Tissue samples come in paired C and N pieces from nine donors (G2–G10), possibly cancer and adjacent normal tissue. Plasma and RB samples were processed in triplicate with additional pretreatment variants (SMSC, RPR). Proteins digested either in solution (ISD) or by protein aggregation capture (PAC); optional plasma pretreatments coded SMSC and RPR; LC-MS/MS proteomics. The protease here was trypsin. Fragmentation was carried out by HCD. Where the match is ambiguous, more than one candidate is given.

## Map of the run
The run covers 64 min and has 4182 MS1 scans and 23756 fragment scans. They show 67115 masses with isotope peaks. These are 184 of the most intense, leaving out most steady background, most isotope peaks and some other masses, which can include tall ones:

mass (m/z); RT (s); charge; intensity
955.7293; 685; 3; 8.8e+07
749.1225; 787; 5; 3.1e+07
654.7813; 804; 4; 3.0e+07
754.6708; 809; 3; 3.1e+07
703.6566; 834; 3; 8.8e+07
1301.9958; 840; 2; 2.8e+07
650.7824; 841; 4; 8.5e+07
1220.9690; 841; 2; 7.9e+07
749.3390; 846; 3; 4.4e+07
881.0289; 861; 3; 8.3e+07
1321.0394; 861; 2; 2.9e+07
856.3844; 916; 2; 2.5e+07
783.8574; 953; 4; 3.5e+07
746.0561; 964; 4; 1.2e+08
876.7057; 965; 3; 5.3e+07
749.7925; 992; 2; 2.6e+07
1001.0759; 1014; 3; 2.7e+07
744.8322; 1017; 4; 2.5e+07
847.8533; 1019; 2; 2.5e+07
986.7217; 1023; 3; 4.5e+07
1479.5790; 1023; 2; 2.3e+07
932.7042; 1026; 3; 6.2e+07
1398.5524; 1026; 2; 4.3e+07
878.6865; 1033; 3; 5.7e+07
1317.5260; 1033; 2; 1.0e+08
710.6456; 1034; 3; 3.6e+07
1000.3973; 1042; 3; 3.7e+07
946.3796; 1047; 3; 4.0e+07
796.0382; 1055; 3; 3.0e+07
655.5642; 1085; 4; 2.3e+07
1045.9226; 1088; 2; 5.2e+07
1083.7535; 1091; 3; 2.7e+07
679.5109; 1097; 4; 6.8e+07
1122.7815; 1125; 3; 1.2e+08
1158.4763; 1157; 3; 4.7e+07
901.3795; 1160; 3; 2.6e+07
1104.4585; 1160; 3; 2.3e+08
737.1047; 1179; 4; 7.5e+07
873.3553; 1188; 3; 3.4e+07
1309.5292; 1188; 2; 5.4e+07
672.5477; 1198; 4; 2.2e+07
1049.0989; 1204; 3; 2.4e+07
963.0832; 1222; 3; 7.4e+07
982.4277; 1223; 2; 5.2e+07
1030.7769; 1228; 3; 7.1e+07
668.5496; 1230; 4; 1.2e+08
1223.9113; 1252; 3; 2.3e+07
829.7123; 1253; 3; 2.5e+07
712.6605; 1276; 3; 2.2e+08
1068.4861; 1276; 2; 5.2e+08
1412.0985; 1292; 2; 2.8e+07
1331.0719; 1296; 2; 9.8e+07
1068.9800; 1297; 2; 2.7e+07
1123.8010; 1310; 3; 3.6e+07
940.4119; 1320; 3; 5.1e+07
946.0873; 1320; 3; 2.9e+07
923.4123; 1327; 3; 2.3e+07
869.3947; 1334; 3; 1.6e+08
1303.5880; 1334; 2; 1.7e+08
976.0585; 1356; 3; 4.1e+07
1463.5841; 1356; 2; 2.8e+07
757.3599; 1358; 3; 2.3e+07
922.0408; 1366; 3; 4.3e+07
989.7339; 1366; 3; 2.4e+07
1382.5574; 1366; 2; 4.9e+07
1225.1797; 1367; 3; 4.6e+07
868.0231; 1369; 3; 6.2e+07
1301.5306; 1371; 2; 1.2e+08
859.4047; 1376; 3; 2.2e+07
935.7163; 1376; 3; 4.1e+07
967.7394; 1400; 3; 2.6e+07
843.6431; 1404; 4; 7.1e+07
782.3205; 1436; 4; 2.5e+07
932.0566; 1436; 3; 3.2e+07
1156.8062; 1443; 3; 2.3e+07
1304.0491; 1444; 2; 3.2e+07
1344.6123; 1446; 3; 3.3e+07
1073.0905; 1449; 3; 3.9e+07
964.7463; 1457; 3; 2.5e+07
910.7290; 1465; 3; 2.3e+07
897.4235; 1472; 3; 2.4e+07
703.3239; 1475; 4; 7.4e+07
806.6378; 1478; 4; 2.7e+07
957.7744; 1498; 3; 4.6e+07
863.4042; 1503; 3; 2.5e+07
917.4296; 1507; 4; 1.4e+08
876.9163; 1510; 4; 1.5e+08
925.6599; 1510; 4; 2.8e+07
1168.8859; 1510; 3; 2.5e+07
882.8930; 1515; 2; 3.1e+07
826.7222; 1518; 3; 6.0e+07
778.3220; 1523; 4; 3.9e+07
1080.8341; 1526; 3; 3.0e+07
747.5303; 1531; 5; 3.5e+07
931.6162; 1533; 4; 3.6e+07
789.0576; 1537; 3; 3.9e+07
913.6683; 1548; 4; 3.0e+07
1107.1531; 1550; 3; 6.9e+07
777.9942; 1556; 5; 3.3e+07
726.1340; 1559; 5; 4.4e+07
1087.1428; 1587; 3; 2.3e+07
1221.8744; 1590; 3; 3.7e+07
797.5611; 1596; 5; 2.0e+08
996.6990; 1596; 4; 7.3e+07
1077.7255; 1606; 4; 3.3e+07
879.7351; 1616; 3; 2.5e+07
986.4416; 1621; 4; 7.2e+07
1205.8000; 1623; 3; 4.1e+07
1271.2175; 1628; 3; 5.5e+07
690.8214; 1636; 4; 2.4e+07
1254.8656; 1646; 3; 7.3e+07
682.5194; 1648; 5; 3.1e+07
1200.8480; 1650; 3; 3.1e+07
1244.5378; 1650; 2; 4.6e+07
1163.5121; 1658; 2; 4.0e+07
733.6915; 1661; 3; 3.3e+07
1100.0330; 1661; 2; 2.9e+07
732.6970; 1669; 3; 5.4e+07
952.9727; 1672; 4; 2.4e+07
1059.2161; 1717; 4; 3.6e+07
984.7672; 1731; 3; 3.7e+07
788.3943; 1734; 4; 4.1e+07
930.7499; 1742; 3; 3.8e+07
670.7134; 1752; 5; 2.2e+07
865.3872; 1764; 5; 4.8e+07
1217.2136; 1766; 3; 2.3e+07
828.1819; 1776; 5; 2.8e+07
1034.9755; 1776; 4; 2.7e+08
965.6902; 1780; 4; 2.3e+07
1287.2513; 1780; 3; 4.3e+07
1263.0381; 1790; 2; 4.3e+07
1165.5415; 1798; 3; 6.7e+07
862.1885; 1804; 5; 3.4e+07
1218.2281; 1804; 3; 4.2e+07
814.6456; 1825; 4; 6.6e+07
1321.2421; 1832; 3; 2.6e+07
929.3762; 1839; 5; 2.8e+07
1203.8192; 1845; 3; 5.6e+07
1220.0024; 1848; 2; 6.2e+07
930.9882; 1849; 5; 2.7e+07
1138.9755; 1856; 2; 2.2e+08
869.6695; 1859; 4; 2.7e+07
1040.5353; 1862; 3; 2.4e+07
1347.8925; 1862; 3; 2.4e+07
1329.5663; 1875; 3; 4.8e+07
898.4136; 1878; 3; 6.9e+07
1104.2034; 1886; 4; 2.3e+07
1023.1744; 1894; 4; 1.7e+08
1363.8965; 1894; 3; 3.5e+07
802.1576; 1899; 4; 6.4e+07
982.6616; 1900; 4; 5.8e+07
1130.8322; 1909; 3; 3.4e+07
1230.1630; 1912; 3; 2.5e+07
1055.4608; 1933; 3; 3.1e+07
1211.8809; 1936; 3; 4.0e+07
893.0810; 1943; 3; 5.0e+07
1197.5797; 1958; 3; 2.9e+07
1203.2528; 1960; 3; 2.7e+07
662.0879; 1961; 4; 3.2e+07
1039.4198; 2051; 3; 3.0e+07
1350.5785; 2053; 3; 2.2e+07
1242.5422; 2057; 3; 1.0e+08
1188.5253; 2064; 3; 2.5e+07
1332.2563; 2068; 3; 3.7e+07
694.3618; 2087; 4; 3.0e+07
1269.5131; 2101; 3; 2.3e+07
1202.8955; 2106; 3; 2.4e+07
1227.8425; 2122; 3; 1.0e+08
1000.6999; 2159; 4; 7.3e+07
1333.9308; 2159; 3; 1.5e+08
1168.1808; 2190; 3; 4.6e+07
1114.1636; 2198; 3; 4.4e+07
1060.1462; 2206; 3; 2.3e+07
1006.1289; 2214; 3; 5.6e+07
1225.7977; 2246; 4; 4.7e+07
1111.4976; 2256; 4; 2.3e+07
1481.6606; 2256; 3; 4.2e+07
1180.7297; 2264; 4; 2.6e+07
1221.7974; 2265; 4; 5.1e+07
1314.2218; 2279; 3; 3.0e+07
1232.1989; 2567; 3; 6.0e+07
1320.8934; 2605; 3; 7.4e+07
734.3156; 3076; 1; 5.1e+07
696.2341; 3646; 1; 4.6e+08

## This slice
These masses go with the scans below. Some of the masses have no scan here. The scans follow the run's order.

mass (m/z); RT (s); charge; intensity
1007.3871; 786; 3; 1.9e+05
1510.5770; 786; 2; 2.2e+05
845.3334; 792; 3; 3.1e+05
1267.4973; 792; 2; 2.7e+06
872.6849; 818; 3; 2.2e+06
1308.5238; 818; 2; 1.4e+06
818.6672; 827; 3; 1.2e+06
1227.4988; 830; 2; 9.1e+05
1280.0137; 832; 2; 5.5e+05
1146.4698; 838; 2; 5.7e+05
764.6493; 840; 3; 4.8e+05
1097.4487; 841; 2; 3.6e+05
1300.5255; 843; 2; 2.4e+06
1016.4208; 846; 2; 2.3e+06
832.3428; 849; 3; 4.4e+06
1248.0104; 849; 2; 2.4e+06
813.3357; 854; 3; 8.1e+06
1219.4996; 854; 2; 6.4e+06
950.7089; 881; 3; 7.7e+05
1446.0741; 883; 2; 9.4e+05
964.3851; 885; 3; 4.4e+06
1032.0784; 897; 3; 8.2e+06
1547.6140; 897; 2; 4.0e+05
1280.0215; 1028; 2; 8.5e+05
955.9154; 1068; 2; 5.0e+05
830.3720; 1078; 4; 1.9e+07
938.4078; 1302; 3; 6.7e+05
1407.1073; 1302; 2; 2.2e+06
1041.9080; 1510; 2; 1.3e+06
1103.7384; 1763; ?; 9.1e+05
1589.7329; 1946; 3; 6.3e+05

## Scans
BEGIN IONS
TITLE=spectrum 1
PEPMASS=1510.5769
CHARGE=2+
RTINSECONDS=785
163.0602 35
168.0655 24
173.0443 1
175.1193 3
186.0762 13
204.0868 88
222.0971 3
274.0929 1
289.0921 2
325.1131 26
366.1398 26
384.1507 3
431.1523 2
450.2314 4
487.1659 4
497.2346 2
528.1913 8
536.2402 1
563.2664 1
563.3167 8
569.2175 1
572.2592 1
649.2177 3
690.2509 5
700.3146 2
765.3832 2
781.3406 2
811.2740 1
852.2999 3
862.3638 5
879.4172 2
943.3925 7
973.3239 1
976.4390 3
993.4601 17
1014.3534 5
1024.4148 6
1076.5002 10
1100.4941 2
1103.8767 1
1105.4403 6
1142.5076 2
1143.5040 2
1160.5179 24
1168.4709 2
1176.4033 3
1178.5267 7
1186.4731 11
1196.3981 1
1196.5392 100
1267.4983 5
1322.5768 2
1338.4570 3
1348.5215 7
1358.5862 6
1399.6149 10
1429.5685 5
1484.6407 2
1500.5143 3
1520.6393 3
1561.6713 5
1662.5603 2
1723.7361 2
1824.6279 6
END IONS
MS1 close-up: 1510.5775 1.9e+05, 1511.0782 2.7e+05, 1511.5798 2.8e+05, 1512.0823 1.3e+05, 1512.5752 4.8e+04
Plausible peptides:
- N(HexNAc2Hex10)NSDISSTR (90%)
Ions assigned:
y1+: 175.1193
y4+: 450.2314
y5+: 563.3167
y8+: 879.4172
b4+: 431.1523
HexNAc-2H2O: 168.0655
HexNAc-H2O: 186.0762
HexNAc: 204.0868
HexHexNAc: 366.1398
Y0++: 497.2346
Hex2HexNAc: 528.1913
Y2++: 700.3146
Y3++: 781.3406
Y4++: 862.3638
Y5++: 943.3925
Y0+: 993.4601
Y1+: 1196.5392
Y2+: 1399.6149
Y3+: 1561.6713
Y4+: 1723.7361

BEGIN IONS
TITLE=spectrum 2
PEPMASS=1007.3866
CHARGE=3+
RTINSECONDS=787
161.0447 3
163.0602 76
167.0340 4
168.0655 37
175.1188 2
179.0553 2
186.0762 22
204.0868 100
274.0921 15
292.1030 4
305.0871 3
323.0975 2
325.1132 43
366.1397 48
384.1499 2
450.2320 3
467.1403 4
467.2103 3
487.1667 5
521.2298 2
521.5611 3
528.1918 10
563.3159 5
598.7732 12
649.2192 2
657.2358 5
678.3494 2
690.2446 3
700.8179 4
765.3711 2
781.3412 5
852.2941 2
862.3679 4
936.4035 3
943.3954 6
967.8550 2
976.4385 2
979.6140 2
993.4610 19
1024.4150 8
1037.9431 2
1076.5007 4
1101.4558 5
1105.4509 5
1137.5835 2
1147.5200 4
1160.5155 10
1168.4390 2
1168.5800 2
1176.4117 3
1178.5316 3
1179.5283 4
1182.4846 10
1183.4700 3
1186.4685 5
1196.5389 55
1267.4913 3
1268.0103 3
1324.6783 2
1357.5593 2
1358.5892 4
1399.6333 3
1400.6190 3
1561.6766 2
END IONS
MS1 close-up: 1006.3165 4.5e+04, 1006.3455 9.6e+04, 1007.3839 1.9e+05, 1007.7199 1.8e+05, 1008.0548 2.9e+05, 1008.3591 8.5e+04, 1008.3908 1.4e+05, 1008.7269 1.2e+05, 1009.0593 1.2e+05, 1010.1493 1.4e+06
Plausible peptides:
- NNSDISSTR plus an N-glycan near 2027 Da; its composition is open (90%)
Ions assigned:
y1+: 175.1188
y4+: 450.2320
y5+: 563.3159
y6+: 678.3494
y7+: 765.3711
HexNAc-2H2O: 168.0655
HexNAc-H2O: 186.0762
HexNAc: 204.0868
HexHexNAc: 366.1397
Y2+++: 467.2103
Y3+++: 521.2298
Hex2HexNAc: 528.1918
Y1++: 598.7732
Y3++: 781.3412
Y4++: 862.3679
Y5++: 943.3954
Y0+: 993.4610
Y1+: 1196.5389
Y2+: 1399.6333
Y3+: 1561.6766
Y3+++ iso1: 521.5611

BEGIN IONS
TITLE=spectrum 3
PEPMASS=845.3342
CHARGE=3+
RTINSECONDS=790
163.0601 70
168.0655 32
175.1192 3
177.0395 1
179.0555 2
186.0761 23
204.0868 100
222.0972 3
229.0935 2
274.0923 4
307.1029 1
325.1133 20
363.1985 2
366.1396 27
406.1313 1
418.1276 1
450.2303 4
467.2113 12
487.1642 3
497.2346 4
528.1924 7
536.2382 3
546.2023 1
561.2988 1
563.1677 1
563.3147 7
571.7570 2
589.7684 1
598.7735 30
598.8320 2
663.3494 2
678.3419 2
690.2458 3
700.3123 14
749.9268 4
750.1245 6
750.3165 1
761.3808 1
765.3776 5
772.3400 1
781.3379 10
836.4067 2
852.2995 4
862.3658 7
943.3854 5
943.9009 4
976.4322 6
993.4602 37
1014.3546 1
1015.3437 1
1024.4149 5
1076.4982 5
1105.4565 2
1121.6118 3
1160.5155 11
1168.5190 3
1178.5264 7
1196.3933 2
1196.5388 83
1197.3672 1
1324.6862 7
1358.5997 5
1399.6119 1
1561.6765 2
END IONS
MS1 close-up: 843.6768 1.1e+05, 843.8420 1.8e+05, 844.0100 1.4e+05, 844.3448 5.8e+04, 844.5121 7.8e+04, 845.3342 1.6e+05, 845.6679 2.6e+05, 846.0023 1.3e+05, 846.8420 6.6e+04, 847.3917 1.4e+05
Plausible peptides:
- N(HexNAc2Hex7)NSDISSTR (90%)
Ions assigned:
y1+: 175.1192
y3+: 363.1985
y4+: 450.2303
y5+: 563.3147
y6+: 678.3419
y7+: 765.3776
b2+: 229.0935
HexNAc-2H2O: 168.0655
HexNAc-H2O: 186.0761
HexNAc: 204.0868
HexHexNAc: 366.1396
Y2+++: 467.2113
Y0++: 497.2346
Hex2HexNAc: 528.1924
Y1++: 598.7735
Y2++: 700.3123
Y3++: 781.3379
Y4++: 862.3658
Y5++: 943.3854
Y0+: 993.4602
Y1+: 1196.5388
Y2+: 1399.6119
Y3+: 1561.6765

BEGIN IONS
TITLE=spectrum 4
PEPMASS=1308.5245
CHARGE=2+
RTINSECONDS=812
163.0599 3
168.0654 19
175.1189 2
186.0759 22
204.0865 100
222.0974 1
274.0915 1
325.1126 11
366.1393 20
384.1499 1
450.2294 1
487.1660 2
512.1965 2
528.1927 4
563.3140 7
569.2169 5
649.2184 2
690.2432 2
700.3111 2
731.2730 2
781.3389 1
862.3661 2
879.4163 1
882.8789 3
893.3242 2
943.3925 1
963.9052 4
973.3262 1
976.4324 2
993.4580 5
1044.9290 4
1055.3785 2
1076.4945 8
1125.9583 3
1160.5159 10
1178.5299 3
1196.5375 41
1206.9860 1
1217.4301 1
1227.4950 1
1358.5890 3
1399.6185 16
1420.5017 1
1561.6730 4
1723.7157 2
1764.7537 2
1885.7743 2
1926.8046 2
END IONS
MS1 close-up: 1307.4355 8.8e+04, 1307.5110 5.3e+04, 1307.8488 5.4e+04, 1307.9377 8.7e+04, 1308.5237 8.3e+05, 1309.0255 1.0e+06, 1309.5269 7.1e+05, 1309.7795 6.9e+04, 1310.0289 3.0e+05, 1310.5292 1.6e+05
Plausible peptides:
- NNSDISSTR carrying about 1623 Da of N-glycan of unsettled composition (90%)
Ions assigned:
y1+: 175.1189
y4+: 450.2294
y5+: 563.3140
y8+: 879.4163
HexNAc-2H2O: 168.0654
HexNAc-H2O: 186.0759
HexNAc: 204.0865
HexHexNAc: 366.1393
Hex2HexNAc: 528.1927
Y2++: 700.3111
Y3++: 781.3389
Y4++: 862.3661
Y5++: 943.3925
Y0+: 993.4580
Y1+: 1196.5375
Y2+: 1399.6185
Y3+: 1561.6730
Y4+: 1723.7157
Y5+: 1885.7743

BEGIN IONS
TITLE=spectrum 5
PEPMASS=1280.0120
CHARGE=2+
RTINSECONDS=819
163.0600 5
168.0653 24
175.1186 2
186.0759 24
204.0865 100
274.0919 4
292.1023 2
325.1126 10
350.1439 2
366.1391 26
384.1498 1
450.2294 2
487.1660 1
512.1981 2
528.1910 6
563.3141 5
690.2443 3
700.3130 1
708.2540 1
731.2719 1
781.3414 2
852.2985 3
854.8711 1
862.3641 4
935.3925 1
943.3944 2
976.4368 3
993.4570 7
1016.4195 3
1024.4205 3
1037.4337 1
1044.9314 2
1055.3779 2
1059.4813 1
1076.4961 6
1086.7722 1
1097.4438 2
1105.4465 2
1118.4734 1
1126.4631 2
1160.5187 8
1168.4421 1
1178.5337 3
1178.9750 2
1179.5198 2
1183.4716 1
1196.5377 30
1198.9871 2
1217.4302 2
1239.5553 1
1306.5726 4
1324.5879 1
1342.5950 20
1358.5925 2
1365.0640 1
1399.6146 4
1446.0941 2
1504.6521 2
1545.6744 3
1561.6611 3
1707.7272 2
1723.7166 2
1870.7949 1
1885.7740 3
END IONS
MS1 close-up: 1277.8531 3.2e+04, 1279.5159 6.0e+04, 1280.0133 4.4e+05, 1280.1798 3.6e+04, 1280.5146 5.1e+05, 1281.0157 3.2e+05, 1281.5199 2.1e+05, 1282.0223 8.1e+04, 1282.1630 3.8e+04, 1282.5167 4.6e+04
Plausible peptides:
- NNSDISSTR plus an N-glycan near 1566 Da; its composition is open (90%)
Ions assigned:
y1+: 175.1186
y4+: 450.2294
y5+: 563.3141
HexNAc-2H2O: 168.0653
HexNAc-H2O: 186.0759
HexNAc: 204.0865
HexHexNAc: 366.1391
HexHexNAcFuc: 512.1981
Hex2HexNAc: 528.1910
Y2++: 700.3130
Y3++: 781.3414
Y4++: 862.3641
Y5++: 943.3944
Y0+: 993.4570
Y1+: 1196.5377
Y1+Fuc+: 1342.5950
Y2+: 1399.6146
Y2+Fuc+: 1545.6744
Y3+: 1561.6611
Y4+: 1723.7166
Y5+: 1885.7740

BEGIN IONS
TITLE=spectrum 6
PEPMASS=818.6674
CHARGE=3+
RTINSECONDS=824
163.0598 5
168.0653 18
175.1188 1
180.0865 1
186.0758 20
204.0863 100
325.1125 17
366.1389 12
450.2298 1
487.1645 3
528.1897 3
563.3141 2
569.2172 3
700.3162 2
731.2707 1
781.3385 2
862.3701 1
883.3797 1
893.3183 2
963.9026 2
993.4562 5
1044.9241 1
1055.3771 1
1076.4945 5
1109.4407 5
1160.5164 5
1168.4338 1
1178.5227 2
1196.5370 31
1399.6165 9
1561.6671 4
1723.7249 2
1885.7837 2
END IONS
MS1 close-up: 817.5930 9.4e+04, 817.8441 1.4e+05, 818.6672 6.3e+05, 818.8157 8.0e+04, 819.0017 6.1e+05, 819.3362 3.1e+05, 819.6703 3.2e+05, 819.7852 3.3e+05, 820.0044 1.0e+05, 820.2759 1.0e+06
Plausible peptides:
- N(HexNAc4Hex4)NSDISSTR (90%)
Ions assigned:
y1+: 175.1188
y4+: 450.2298
y5+: 563.3141
HexNAc-2H2O: 168.0653
HexNAc-H2O: 186.0758
HexNAc: 204.0863
HexHexNAc: 366.1389
Hex2HexNAc: 528.1897
Y2++: 700.3162
Y3++: 781.3385
Y4++: 862.3701
Y0+: 993.4562
Y1+: 1196.5370
Y2+: 1399.6165
Y3+: 1561.6671
Y4+: 1723.7249
Y5+: 1885.7837

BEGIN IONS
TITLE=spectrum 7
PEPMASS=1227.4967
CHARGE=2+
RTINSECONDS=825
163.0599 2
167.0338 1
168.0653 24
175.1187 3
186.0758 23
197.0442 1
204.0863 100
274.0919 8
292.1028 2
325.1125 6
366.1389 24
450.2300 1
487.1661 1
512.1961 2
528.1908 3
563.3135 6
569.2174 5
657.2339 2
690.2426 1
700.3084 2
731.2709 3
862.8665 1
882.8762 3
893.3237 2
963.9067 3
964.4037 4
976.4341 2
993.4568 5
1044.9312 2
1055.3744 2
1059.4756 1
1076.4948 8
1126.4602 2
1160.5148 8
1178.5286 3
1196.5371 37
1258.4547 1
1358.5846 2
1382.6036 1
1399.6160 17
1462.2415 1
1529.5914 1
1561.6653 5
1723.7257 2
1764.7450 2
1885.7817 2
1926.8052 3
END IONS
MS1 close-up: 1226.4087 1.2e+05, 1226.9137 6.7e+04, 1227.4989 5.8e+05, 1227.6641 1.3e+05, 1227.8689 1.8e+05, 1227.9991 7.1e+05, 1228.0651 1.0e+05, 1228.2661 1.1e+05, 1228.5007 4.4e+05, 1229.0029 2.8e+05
Plausible peptides:
- NNSDISSTR, glycosylated (about 1461 Da of glycan, composition uncertain) (90%)
Ions assigned:
y1+: 175.1187
y4+: 450.2300
y5+: 563.3135
HexNAc-2H2O: 168.0653
HexNAc-H2O: 186.0758
HexNAc: 204.0863
HexHexNAc: 366.1389
Hex2HexNAc: 528.1908
Y2++: 700.3084
Y0+: 993.4568
Y1+: 1196.5371
Y2+: 1399.6160
Y3+: 1561.6653
Y4+: 1723.7257
Y5+: 1885.7817

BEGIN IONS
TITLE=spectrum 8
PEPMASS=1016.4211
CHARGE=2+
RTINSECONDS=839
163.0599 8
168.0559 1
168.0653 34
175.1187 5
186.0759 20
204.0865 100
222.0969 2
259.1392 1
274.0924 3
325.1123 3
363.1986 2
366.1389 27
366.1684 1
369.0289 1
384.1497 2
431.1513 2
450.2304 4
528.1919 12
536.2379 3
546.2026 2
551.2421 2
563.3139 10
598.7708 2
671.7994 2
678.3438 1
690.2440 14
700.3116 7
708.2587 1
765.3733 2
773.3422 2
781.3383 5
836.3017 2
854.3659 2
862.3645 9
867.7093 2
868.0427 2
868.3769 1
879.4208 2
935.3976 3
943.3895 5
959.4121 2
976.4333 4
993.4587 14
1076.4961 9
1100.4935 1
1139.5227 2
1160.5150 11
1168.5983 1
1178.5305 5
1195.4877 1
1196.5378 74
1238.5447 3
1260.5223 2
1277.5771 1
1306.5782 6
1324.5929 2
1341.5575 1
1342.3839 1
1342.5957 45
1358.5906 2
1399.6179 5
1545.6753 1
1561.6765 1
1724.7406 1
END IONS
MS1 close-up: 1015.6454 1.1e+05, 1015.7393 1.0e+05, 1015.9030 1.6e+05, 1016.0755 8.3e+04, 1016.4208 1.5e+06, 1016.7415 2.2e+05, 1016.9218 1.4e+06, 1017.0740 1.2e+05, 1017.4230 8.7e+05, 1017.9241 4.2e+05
Plausible peptides:
- N(HexNAc2Hex3Fuc1)NSDISSTR (90%)
Ions assigned:
y1+: 175.1187
y3+: 363.1986
y4+: 450.2304
y5+: 563.3139
y6+: 678.3438
y7+: 765.3733
y8+: 879.4208
b4+: 431.1513
y2-NH3+: 259.1392
HexNAc-2H2O: 168.0653
HexNAc-H2O: 186.0759
HexNAc: 204.0865
HexHexNAc: 366.1389
Hex2HexNAc: 528.1919
Y1++: 598.7708
Y1+Fuc++: 671.7994
Y2++: 700.3116
Y2+Fuc++: 773.3422
Y3++: 781.3383
Y4++: 862.3645
Y5++: 943.3895
Y0+: 993.4587
Y1+: 1196.5378
Y1+Fuc+: 1342.5957
Y2+: 1399.6179
Y2+Fuc+: 1545.6753
Y3+: 1561.6765

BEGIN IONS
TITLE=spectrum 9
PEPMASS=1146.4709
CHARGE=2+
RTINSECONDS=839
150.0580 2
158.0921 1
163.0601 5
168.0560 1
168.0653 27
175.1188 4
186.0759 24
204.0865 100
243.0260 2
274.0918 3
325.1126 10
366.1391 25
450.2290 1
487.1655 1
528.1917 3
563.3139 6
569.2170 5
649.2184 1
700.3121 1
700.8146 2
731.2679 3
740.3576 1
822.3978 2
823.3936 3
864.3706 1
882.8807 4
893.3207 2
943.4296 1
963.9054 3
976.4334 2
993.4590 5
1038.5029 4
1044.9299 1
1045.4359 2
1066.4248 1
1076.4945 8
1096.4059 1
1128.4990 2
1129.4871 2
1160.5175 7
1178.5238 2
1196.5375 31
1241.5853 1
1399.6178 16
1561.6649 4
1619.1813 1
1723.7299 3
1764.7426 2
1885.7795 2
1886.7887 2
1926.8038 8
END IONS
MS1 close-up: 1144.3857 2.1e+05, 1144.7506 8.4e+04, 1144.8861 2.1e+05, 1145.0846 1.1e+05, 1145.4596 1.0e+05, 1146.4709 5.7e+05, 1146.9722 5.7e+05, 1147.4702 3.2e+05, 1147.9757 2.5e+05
Plausible peptides:
- N(HexNAc4Hex3)NSDISSTR (90%)
Ions assigned:
y1+: 175.1188
y4+: 450.2290
y5+: 563.3139
y1-NH3+: 158.0921
HexNAc-2H2O: 168.0653
HexNAc-H2O: 186.0759
HexNAc: 204.0865
HexHexNAc: 366.1391
Hex2HexNAc: 528.1917
Y2++: 700.3121
Y0+: 993.4590
Y1+: 1196.5375
Y2+: 1399.6178
Y3+: 1561.6649
Y4+: 1723.7299
Y5+: 1885.7795
Y2++ iso1: 700.8146
Y5+ iso1: 1886.7887

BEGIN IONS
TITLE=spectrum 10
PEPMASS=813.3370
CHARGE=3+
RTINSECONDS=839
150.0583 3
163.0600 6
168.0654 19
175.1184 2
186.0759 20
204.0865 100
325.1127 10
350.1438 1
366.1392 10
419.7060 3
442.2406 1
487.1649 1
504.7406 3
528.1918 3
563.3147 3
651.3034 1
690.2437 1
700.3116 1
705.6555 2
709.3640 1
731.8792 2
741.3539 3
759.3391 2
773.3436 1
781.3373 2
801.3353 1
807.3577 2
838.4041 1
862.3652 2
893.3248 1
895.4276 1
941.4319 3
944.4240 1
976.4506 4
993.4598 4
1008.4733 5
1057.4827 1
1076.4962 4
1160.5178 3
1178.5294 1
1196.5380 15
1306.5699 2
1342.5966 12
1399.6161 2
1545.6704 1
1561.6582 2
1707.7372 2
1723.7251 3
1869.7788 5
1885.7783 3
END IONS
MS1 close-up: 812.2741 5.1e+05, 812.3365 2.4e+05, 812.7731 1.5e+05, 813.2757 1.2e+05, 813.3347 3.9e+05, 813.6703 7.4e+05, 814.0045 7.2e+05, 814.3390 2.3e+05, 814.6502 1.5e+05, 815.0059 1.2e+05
Plausible peptides:
- N(HexNAc4Hex3Fuc1)NSDISSTR (90%)
Ions assigned:
y1+: 175.1184
y5+: 563.3147
b8-H2O+: 801.3353
HexNAc-2H2O: 168.0654
HexNAc-H2O: 186.0759
HexNAc: 204.0865
HexHexNAc: 366.1392
Hex2HexNAc: 528.1918
Y2++: 700.3116
Y2+Fuc++: 773.3436
Y3++: 781.3373
Y4++: 862.3652
Y0+: 993.4598
Y1+: 1196.5380
Y1+Fuc+: 1342.5966
Y2+: 1399.6161
Y2+Fuc+: 1545.6704
Y3+: 1561.6582
Y4+: 1723.7251
Y5+: 1885.7783

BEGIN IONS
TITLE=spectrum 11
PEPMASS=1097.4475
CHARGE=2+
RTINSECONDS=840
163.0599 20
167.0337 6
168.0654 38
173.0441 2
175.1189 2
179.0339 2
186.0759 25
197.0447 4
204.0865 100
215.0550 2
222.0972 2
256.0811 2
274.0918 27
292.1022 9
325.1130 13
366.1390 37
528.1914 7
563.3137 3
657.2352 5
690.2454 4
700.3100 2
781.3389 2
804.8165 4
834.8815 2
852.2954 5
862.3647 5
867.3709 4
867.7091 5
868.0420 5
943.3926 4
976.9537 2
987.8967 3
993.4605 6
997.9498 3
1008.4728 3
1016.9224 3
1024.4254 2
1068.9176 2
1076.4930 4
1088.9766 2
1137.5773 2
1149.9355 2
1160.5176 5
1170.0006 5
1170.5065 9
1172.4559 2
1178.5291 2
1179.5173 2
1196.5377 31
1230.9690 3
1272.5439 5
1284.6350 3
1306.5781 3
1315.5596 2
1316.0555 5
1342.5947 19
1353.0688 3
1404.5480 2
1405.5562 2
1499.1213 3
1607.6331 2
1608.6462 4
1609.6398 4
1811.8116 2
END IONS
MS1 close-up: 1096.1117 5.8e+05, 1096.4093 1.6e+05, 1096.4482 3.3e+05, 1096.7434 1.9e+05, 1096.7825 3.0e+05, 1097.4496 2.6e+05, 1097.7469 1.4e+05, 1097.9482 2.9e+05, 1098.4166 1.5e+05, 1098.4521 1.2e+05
Plausible peptides:
- NNSDISSTR with an N-glycan of about 1200 Da, composition not settled (90%)
Ions assigned:
y1+: 175.1189
y5+: 563.3137
HexNAc-2H2O: 168.0654
HexNAc-H2O: 186.0759
HexNAc: 204.0865
HexHexNAc: 366.1390
Hex2HexNAc: 528.1914
Y2++: 700.3100
Y3++: 781.3389
Y4++: 862.3647
Y5++: 943.3926
Y0+: 993.4605
Y1+: 1196.5377
Y1+Fuc+: 1342.5947

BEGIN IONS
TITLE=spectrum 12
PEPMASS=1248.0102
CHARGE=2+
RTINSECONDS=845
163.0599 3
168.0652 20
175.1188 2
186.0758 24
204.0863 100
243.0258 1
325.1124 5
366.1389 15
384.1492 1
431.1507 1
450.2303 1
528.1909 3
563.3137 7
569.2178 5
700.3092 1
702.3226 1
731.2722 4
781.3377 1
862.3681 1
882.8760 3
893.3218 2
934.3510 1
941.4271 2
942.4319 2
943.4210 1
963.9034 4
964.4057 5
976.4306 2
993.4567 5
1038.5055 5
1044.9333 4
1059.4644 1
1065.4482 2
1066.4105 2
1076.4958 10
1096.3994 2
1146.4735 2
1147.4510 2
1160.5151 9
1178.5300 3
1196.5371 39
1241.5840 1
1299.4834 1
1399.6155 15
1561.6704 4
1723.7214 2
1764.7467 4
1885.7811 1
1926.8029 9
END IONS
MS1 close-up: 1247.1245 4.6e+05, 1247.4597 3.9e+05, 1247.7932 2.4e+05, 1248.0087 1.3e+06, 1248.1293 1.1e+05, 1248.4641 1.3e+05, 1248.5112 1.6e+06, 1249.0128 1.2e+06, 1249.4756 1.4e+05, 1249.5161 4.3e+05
Plausible peptides:
- N(HexNAc5Hex3)NSDISSTR (90%)
Ions assigned:
y1+: 175.1188
y4+: 450.2303
y5+: 563.3137
b4+: 431.1507
HexNAc-2H2O: 168.0652
HexNAc-H2O: 186.0758
HexNAc: 204.0863
HexHexNAc: 366.1389
Hex2HexNAc: 528.1909
Y2++: 700.3092
Y3++: 781.3377
Y4++: 862.3681
Y0+: 993.4567
Y1+: 1196.5371
Y2+: 1399.6155
Y3+: 1561.6704
Y4+: 1723.7214
Y5+: 1885.7811

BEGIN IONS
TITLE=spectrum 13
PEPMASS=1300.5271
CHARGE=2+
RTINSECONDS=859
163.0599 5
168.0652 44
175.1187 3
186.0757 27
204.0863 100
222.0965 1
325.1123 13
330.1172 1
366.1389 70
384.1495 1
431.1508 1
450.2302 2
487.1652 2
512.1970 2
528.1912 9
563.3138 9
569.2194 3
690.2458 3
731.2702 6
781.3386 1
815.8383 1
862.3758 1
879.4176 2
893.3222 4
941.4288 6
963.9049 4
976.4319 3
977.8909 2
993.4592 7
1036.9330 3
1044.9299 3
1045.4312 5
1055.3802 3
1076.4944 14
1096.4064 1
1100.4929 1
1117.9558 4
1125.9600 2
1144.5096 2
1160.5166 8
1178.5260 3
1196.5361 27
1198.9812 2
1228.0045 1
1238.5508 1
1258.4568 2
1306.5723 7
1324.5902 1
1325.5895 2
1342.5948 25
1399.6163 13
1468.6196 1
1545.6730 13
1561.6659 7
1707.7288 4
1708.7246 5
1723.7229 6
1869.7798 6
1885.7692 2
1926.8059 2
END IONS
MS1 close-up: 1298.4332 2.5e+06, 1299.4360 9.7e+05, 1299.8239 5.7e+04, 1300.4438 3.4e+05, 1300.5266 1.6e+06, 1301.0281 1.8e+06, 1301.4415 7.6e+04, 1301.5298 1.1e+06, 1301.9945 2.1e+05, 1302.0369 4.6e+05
Plausible peptides:
- N(HexNAc4Hex4Fuc1)NSDISSTR (90%)
Ions assigned:
y1+: 175.1187
y4+: 450.2302
y5+: 563.3138
y8+: 879.4176
b4+: 431.1508
HexNAc-2H2O: 168.0652
HexNAc-H2O: 186.0757
HexNAc: 204.0863
HexHexNAc: 366.1389
HexHexNAcFuc: 512.1970
Hex2HexNAc: 528.1912
Y3++: 781.3386
Y0+: 993.4592
Y1+: 1196.5361
Y1+Fuc+: 1342.5948
Y2+: 1399.6163
Y2+Fuc+: 1545.6730
Y3+: 1561.6659
Y4+: 1723.7229
Y5+: 1885.7692

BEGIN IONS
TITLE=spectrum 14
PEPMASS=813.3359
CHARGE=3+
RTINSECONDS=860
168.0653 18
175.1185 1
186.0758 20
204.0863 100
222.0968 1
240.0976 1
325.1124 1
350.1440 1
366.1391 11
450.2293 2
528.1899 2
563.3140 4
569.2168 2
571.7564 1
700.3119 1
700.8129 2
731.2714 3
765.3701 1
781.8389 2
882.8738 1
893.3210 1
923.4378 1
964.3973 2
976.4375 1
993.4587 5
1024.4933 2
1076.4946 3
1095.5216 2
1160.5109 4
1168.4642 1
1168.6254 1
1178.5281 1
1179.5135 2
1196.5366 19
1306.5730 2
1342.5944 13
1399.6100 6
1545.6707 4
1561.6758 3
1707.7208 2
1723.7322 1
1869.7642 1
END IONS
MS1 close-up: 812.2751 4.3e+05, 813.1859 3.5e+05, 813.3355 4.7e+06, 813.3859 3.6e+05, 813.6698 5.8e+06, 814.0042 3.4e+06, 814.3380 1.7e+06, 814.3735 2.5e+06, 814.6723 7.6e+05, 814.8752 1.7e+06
Plausible peptides:
- N(HexNAc4Hex3Fuc1)NSDISSTR (90%)
Ions assigned:
y1+: 175.1185
y4+: 450.2293
y5+: 563.3140
y7+: 765.3701
HexNAc-2H2O: 168.0653
HexNAc-H2O: 186.0758
HexNAc: 204.0863
HexHexNAc: 366.1391
Hex2HexNAc: 528.1899
Y2++: 700.3119
Y0+: 993.4587
Y1+: 1196.5366
Y1+Fuc+: 1342.5944
Y2+: 1399.6100
Y2+Fuc+: 1545.6707
Y3+: 1561.6758
Y4+: 1723.7322
Y2++ iso1: 700.8129

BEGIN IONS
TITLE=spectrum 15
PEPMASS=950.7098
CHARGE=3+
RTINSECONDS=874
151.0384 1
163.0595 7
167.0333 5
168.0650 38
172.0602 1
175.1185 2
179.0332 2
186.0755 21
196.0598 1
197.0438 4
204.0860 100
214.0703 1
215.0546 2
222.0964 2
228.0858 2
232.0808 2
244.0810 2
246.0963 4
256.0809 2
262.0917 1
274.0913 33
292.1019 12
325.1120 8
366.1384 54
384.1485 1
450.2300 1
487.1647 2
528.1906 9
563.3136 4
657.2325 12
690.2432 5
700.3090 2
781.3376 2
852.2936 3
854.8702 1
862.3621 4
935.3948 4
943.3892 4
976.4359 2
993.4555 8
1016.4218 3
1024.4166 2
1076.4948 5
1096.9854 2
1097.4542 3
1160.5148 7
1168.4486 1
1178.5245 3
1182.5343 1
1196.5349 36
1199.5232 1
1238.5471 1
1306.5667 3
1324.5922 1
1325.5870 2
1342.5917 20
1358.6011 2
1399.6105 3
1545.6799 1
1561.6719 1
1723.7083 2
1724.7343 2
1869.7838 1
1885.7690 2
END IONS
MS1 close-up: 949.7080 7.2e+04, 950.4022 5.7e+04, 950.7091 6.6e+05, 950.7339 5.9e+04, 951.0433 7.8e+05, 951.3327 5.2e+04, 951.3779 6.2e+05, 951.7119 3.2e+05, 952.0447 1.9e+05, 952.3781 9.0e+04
Plausible peptides:
- N(HexNAc3Hex5Fuc1NeuAc1)NSDISSTR (90%)
Ions assigned:
y1+: 175.1185
y4+: 450.2300
y5+: 563.3136
HexNAc-2H2O: 168.0650
HexNAc-H2O: 186.0755
HexNAc: 204.0860
NeuAc-H2O: 274.0913
NeuAc: 292.1019
HexHexNAc: 366.1384
Hex2HexNAc: 528.1906
HexHexNAcNeuAc: 657.2325
Y2++: 700.3090
Y3++: 781.3376
Y4++: 862.3621
Y5++: 943.3892
Y0+: 993.4555
Y1+: 1196.5349
Y1+Fuc+: 1342.5917
Y2+: 1399.6105
Y2+Fuc+: 1545.6799
Y3+: 1561.6719
Y4+: 1723.7083
Y5+: 1885.7690

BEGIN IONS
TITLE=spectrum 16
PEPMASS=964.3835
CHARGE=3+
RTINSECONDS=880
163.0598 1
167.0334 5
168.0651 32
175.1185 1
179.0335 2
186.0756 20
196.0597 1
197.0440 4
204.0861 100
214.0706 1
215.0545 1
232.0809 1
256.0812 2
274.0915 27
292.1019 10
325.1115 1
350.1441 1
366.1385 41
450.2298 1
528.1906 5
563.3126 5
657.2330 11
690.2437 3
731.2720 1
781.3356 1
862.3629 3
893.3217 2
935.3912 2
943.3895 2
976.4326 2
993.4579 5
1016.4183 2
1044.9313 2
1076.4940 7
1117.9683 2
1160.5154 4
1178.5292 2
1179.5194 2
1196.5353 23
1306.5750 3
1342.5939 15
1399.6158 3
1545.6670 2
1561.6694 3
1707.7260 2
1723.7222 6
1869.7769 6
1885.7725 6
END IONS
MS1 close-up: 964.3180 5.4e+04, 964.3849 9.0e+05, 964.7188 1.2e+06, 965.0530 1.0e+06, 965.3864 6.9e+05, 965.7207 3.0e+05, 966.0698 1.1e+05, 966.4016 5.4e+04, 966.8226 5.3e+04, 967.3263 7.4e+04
Plausible peptides:
- N(HexNAc4Hex4Fuc1NeuAc1)NSDISSTR (90%)
Ions assigned:
y1+: 175.1185
y4+: 450.2298
y5+: 563.3126
HexNAc-2H2O: 168.0651
HexNAc-H2O: 186.0756
HexNAc: 204.0861
NeuAc-H2O: 274.0915
NeuAc: 292.1019
HexHexNAc: 366.1385
Hex2HexNAc: 528.1906
HexHexNAcNeuAc: 657.2330
Y3++: 781.3356
Y4++: 862.3629
Y5++: 943.3895
Y0+: 993.4579
Y1+: 1196.5353
Y1+Fuc+: 1342.5939
Y2+: 1399.6158
Y2+Fuc+: 1545.6670
Y3+: 1561.6694
Y4+: 1723.7222
Y5+: 1885.7725

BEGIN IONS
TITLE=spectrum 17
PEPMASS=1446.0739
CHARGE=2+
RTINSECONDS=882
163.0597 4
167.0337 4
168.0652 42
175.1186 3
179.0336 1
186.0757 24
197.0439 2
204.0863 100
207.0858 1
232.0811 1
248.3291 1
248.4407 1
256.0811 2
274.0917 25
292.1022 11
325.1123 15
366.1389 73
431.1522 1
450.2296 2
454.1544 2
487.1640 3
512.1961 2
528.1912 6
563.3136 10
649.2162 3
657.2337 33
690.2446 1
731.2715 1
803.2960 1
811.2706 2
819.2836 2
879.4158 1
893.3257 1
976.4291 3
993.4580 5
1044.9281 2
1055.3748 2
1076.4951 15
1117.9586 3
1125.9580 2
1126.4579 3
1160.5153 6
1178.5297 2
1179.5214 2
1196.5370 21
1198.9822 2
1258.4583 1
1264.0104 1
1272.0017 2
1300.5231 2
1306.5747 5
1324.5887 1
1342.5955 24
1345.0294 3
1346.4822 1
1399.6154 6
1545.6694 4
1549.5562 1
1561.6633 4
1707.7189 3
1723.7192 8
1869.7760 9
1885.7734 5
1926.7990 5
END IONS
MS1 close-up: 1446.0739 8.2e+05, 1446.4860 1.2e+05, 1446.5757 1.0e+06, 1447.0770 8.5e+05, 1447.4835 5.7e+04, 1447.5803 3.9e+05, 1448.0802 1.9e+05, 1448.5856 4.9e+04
Plausible peptides:
- N(HexNAc4Hex4Fuc1NeuAc1)NSDISSTR (90%)
Ions assigned:
y1+: 175.1186
y4+: 450.2296
y5+: 563.3136
y8+: 879.4158
b4+: 431.1522
HexNAc-2H2O: 168.0652
HexNAc-H2O: 186.0757
HexNAc: 204.0863
NeuAc-H2O: 274.0917
NeuAc: 292.1022
HexHexNAc: 366.1389
HexHexNAcFuc: 512.1961
Hex2HexNAc: 528.1912
HexHexNAcNeuAc: 657.2337
Y0+: 993.4580
Y1+: 1196.5370
Y1+Fuc+: 1342.5955
Y2+: 1399.6154
Y2+Fuc+: 1545.6694
Y3+: 1561.6633
Y4+: 1723.7192
Y5+: 1885.7734

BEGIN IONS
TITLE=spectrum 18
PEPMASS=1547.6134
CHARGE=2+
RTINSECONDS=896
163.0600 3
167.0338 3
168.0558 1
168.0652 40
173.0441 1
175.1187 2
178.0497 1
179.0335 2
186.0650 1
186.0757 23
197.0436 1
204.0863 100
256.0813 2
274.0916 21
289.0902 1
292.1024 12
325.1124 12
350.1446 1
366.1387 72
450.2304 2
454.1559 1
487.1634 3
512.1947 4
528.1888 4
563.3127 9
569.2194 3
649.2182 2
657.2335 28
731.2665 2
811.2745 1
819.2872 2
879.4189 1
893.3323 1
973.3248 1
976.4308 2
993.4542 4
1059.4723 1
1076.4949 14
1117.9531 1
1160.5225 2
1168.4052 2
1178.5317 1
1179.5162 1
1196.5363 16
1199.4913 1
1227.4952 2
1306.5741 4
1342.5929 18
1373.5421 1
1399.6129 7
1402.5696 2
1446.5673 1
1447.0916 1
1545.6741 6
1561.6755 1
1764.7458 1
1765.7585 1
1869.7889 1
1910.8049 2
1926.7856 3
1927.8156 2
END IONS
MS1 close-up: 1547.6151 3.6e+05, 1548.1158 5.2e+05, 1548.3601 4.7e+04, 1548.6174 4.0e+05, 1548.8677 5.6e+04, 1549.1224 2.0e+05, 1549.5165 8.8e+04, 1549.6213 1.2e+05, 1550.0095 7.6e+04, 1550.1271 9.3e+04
Plausible peptides:
- N(HexNAc5Hex4Fuc1NeuAc1)NSDISSTR (90%)
Ions assigned:
y1+: 175.1187
y4+: 450.2304
y5+: 563.3127
y8+: 879.4189
HexNAc-2H2O: 168.0652
HexNAc-H2O: 186.0757
HexNAc: 204.0863
NeuAc-H2O: 274.0916
NeuAc: 292.1024
HexHexNAc: 366.1387
HexHexNAcFuc: 512.1947
Hex2HexNAc: 528.1888
HexHexNAcNeuAc: 657.2335
Y0+: 993.4542
Y1+: 1196.5363
Y1+Fuc+: 1342.5929
Y2+: 1399.6129
Y2+Fuc+: 1545.6741
Y3+: 1561.6755

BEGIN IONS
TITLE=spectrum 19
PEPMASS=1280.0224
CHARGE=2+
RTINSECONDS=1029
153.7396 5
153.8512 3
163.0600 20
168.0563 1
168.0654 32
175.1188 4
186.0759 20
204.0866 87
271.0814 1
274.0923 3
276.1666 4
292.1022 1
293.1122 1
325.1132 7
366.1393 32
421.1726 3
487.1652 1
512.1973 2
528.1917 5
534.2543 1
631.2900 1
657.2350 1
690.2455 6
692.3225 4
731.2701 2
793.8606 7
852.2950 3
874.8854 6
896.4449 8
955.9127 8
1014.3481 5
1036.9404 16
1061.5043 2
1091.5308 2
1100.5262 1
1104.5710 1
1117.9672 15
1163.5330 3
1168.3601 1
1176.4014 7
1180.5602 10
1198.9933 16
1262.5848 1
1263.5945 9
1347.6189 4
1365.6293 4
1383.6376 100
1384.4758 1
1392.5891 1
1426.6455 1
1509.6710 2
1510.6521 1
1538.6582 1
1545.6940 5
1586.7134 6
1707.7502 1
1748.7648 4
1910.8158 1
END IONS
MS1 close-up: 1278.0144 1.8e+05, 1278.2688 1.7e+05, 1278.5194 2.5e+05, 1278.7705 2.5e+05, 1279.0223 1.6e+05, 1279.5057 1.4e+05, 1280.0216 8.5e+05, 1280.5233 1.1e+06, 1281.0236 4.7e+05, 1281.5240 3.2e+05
Plausible peptides:
- YEQLQNETR, glycosylated (about 1378 Da of glycan, composition uncertain) (90%)
Ions assigned:
y1+: 175.1188
y2+: 276.1666
b2+: 293.1122
b3+: 421.1726
b4+: 534.2543
HexNAc-2H2O: 168.0654
HexNAc-H2O: 186.0759
HexNAc: 204.0866
HexHexNAc: 366.1393
Hex2HexNAc: 528.1917
Y1++: 692.3225
Y2++: 793.8606
Y3++: 874.8854
Y4++: 955.9127
Y5++: 1036.9404
Y0+: 1180.5602
Y1+: 1383.6376
Y2+: 1586.7134
Y3+: 1748.7648
Y4+: 1910.8158

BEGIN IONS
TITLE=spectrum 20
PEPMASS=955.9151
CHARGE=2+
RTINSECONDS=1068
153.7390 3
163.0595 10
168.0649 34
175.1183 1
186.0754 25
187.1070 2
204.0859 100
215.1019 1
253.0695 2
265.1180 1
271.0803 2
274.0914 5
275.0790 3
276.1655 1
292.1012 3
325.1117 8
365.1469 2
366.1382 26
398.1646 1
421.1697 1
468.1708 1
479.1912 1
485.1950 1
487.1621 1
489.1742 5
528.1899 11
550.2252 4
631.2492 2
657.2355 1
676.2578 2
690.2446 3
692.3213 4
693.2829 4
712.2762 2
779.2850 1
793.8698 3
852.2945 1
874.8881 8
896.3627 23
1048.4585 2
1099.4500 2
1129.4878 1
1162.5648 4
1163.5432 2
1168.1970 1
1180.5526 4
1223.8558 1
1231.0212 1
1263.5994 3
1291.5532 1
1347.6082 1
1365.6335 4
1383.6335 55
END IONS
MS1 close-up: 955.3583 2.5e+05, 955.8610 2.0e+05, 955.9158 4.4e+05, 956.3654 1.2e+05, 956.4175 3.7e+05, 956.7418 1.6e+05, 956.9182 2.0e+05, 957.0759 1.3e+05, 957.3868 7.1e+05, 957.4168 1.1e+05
Plausible peptides:
- YEQLQNETR carrying about 730 Da of N-glycan of unsettled composition (90%)
Ions assigned:
y1+: 175.1183
y2+: 276.1655
b3+: 421.1697
a2+: 265.1180
HexNAc-2H2O: 168.0649
HexNAc-H2O: 186.0754
HexNAc: 204.0859
HexHexNAc: 366.1382
Hex2HexNAc: 528.1899
Y1++: 692.3213
Y2++: 793.8698
Y3++: 874.8881
Y0+: 1180.5526
Y1+: 1383.6335

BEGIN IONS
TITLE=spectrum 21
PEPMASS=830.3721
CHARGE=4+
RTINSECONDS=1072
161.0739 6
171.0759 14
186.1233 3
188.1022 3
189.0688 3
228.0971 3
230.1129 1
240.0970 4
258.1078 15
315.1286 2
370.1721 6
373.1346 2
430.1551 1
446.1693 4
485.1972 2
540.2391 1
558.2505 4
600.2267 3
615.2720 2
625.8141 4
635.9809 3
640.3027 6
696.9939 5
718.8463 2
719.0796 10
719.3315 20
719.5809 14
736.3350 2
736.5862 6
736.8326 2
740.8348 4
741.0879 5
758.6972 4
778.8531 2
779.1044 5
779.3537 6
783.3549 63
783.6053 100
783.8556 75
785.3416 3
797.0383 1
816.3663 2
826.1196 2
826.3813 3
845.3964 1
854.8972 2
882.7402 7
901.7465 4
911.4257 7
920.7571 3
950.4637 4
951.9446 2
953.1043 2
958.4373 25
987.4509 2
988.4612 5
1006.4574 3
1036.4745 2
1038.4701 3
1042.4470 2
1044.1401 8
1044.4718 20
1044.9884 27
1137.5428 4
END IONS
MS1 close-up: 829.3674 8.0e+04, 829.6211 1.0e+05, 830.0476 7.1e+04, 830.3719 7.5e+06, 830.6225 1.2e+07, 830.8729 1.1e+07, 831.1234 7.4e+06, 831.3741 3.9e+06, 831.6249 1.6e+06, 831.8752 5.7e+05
Plausible peptides:
- GMP(ox)GSP(ox)GGP(ox)GSDGKP(ox)GPP(ox)GSQGESGRP(ox)GPP(ox)GPSGPR (40%)
Ions assigned:
y10+: 950.4637
y13++: 625.8141
y15++: 718.8463
y18++: 854.8972
y19++: 911.4257
y20+++: 640.3027
y21++: 988.4612
y22++: 1044.9884
y22+++: 696.9939
y24++: 1137.5428
y24+++: 758.6972
y25+++: 797.0383
y28+++: 882.7402
y29+++: 901.7465
y30+++: 920.7571
y31+++: 958.4373
y32+++: 987.4509
y33+++: 1006.4574
y34+++: 1044.1401
y34++++: 783.3549
b2+: 189.0688
b5+: 446.1693
y22-NH3++: 1036.4745
a2+: 161.0739
precursor-NH3++++: 826.1196
internal-P(ox)GG: 228.0971
internal-P(ox)GS-H2O: 240.0970
internal-P(ox)GS: 258.1078
internal-QGE: 315.1286
internal-P(ox)GSD: 373.1346
internal-P(ox)GSDG: 430.1551
internal-P(ox)GSP(ox)GG: 485.1972
internal-PP(ox)GSQG: 540.2391
internal-P(ox)GSDGK: 558.2505
y34++++ iso1: 783.6053
y34++++ iso2: 783.8556
y34+++ iso1: 1044.4718

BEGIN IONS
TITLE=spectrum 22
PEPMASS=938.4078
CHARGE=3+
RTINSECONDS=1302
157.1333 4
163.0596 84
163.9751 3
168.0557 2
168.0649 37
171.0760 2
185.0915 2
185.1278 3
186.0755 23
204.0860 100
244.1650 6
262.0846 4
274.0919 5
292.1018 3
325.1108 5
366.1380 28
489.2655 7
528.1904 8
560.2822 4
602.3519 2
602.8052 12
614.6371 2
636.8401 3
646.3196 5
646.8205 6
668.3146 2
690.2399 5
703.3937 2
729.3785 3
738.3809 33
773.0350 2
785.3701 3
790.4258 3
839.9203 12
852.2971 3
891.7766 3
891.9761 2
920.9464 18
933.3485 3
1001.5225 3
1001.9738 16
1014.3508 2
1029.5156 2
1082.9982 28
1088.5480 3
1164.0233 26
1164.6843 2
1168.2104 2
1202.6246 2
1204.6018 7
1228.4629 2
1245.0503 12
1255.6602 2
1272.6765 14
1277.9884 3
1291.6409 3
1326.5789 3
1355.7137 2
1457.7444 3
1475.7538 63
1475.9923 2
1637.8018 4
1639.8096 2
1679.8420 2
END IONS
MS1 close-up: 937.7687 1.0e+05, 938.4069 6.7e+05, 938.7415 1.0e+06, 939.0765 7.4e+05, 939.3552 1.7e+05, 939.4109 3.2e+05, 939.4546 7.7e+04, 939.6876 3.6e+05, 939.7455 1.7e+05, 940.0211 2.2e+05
Plausible peptides:
- ALSPNSTISSAPK, glycosylated (about 1541 Da of glycan, composition uncertain) (90%)
Ions assigned:
y2+: 244.1650
y5+: 489.2655
y6+: 602.3519
y7+: 703.3937
y8+: 790.4258
y10+: 1001.5225
y11+: 1088.5480
b2+: 185.1278
b11+: 1029.5156
a2+: 157.1333
HexNAc-2H2O: 168.0649
HexNAc-H2O: 186.0755
HexNAc: 204.0860
HexHexNAc: 366.1380
Hex2HexNAc: 528.1904
Y2+++: 560.2822
Y0++: 636.8401
Y4+++: 668.3146
Y1++: 738.3809
Y2++: 839.9203
Y3++: 920.9464
Y4++: 1001.9738
Y5++: 1082.9982
Y0+: 1272.6765
Y1+: 1475.7538
internal-SP: 185.0915

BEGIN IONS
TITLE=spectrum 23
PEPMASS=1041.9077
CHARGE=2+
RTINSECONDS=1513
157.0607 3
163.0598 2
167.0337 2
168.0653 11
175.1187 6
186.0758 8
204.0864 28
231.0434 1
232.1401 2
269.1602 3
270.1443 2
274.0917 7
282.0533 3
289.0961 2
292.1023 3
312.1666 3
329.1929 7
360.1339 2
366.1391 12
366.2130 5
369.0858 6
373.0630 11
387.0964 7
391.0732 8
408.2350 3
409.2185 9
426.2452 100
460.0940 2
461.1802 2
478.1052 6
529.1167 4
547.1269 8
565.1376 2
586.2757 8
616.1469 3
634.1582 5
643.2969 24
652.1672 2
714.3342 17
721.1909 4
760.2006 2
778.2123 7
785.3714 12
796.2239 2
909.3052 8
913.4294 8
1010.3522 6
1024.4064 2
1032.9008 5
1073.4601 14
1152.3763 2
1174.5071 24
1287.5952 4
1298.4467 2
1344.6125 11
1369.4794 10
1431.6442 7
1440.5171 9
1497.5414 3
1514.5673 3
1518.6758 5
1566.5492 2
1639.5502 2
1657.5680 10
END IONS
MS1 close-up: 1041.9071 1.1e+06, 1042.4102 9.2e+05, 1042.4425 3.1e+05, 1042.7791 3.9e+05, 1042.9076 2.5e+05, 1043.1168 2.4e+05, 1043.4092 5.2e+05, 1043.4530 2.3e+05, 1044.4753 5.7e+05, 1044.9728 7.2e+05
Plausible peptides:
- C(pyrocam)SC(cam)SSSSGLTC(cam)QAAGC(cam)PPGR (75%)
Ions assigned:
y1+: 175.1187
y2+: 232.1401
y3+: 329.1929
y4+: 426.2452
y5+: 586.2757
y6+: 643.2969
y7+: 714.3342
y8+: 785.3714
y9+: 913.4294
y10+: 1073.4601
y11+: 1174.5071
y12+: 1287.5952
y13+: 1344.6125
y14+: 1431.6442
y15+: 1518.6758
b2+: 231.0434
b3+: 391.0732
b4+: 478.1052
b5+: 565.1376
b6+: 652.1672
b8+: 796.2239
b9+: 909.3052
b10+: 1010.3522
b12+: 1298.4467
b13+: 1369.4794
b14+: 1440.5171
b15+: 1497.5414
b16+: 1657.5680
y3-NH3+: 312.1666
y4-H2O+: 408.2350
y4-NH3+: 409.2185
b3-H2O+: 373.0630
b4-H2O+: 460.0940
b5-H2O+: 547.1269
b6-H2O+: 634.1582
b7-H2O+: 721.1909
b8-H2O+: 778.2123
b11-H2O+: 1152.3763
b16-H2O+: 1639.5502
precursor-H2O++: 1032.9008
internal-C(cam)Q: 289.0961
internal-C(cam)QA: 360.1339
internal-TC(cam)QA: 461.1802

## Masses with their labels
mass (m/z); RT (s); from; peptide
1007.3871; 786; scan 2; NNSDISSTR with an N-glycan of about 2027 Da, composition not settled
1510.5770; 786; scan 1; N(HexNAc2Hex10)NSDISSTR
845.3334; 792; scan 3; N(HexNAc2Hex7)NSDISSTR
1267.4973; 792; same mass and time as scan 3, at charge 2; N(HexNAc2Hex7)NSDISSTR
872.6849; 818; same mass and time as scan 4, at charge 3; NNSDISSTR carrying about 1623 Da of N-glycan of unsettled composition
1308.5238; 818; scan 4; NNSDISSTR, glycosylated (about 1623 Da of glycan, composition uncertain)
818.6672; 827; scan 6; N(HexNAc4Hex4)NSDISSTR
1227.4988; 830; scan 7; NNSDISSTR, glycosylated (about 1461 Da of glycan, composition uncertain)
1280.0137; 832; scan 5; NNSDISSTR plus an N-glycan near 1566 Da; its composition is open
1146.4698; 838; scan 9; N(HexNAc4Hex3)NSDISSTR
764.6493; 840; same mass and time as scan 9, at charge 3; N(HexNAc4Hex3)NSDISSTR
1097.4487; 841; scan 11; NNSDISSTR with an N-glycan of about 1200 Da, composition not settled
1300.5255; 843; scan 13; N(HexNAc4Hex4Fuc1)NSDISSTR
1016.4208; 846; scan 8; N(HexNAc2Hex3Fuc1)NSDISSTR
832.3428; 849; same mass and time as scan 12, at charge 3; N(HexNAc5Hex3)NSDISSTR
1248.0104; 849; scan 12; N(HexNAc5Hex3)NSDISSTR
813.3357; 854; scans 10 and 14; N(HexNAc4Hex3Fuc1)NSDISSTR
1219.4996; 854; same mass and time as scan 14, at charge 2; N(HexNAc4Hex3Fuc1)NSDISSTR
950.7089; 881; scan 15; N(HexNAc3Hex5Fuc1NeuAc1)NSDISSTR
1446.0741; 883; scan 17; N(HexNAc4Hex4Fuc1NeuAc1)NSDISSTR
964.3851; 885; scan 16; N(HexNAc4Hex4Fuc1NeuAc1)NSDISSTR
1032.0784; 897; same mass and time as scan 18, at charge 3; N(HexNAc5Hex4Fuc1NeuAc1)NSDISSTR
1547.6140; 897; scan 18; N(HexNAc5Hex4Fuc1NeuAc1)NSDISSTR
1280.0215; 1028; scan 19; YEQLQNETR with an N-glycan of about 1378 Da, composition not settled
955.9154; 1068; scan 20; YEQLQNETR with an N-glycan of about 730 Da, composition not settled
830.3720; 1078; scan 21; GMP(ox)GSP(ox)GGP(ox)GSDGKP(ox)GPP(ox)GSQGESGRP(ox)GPP(ox)GPSGPR (only a guess)
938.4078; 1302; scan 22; ALSPNSTISSAPK plus an N-glycan near 1541 Da; its composition is open
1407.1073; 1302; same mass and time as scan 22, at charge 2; ALSPNSTISSAPK, glycosylated (about 1541 Da of glycan, composition uncertain)
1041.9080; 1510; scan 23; C(pyrocam)SC(cam)SSSSGLTC(cam)QAAGC(cam)PPGR (uncertain)
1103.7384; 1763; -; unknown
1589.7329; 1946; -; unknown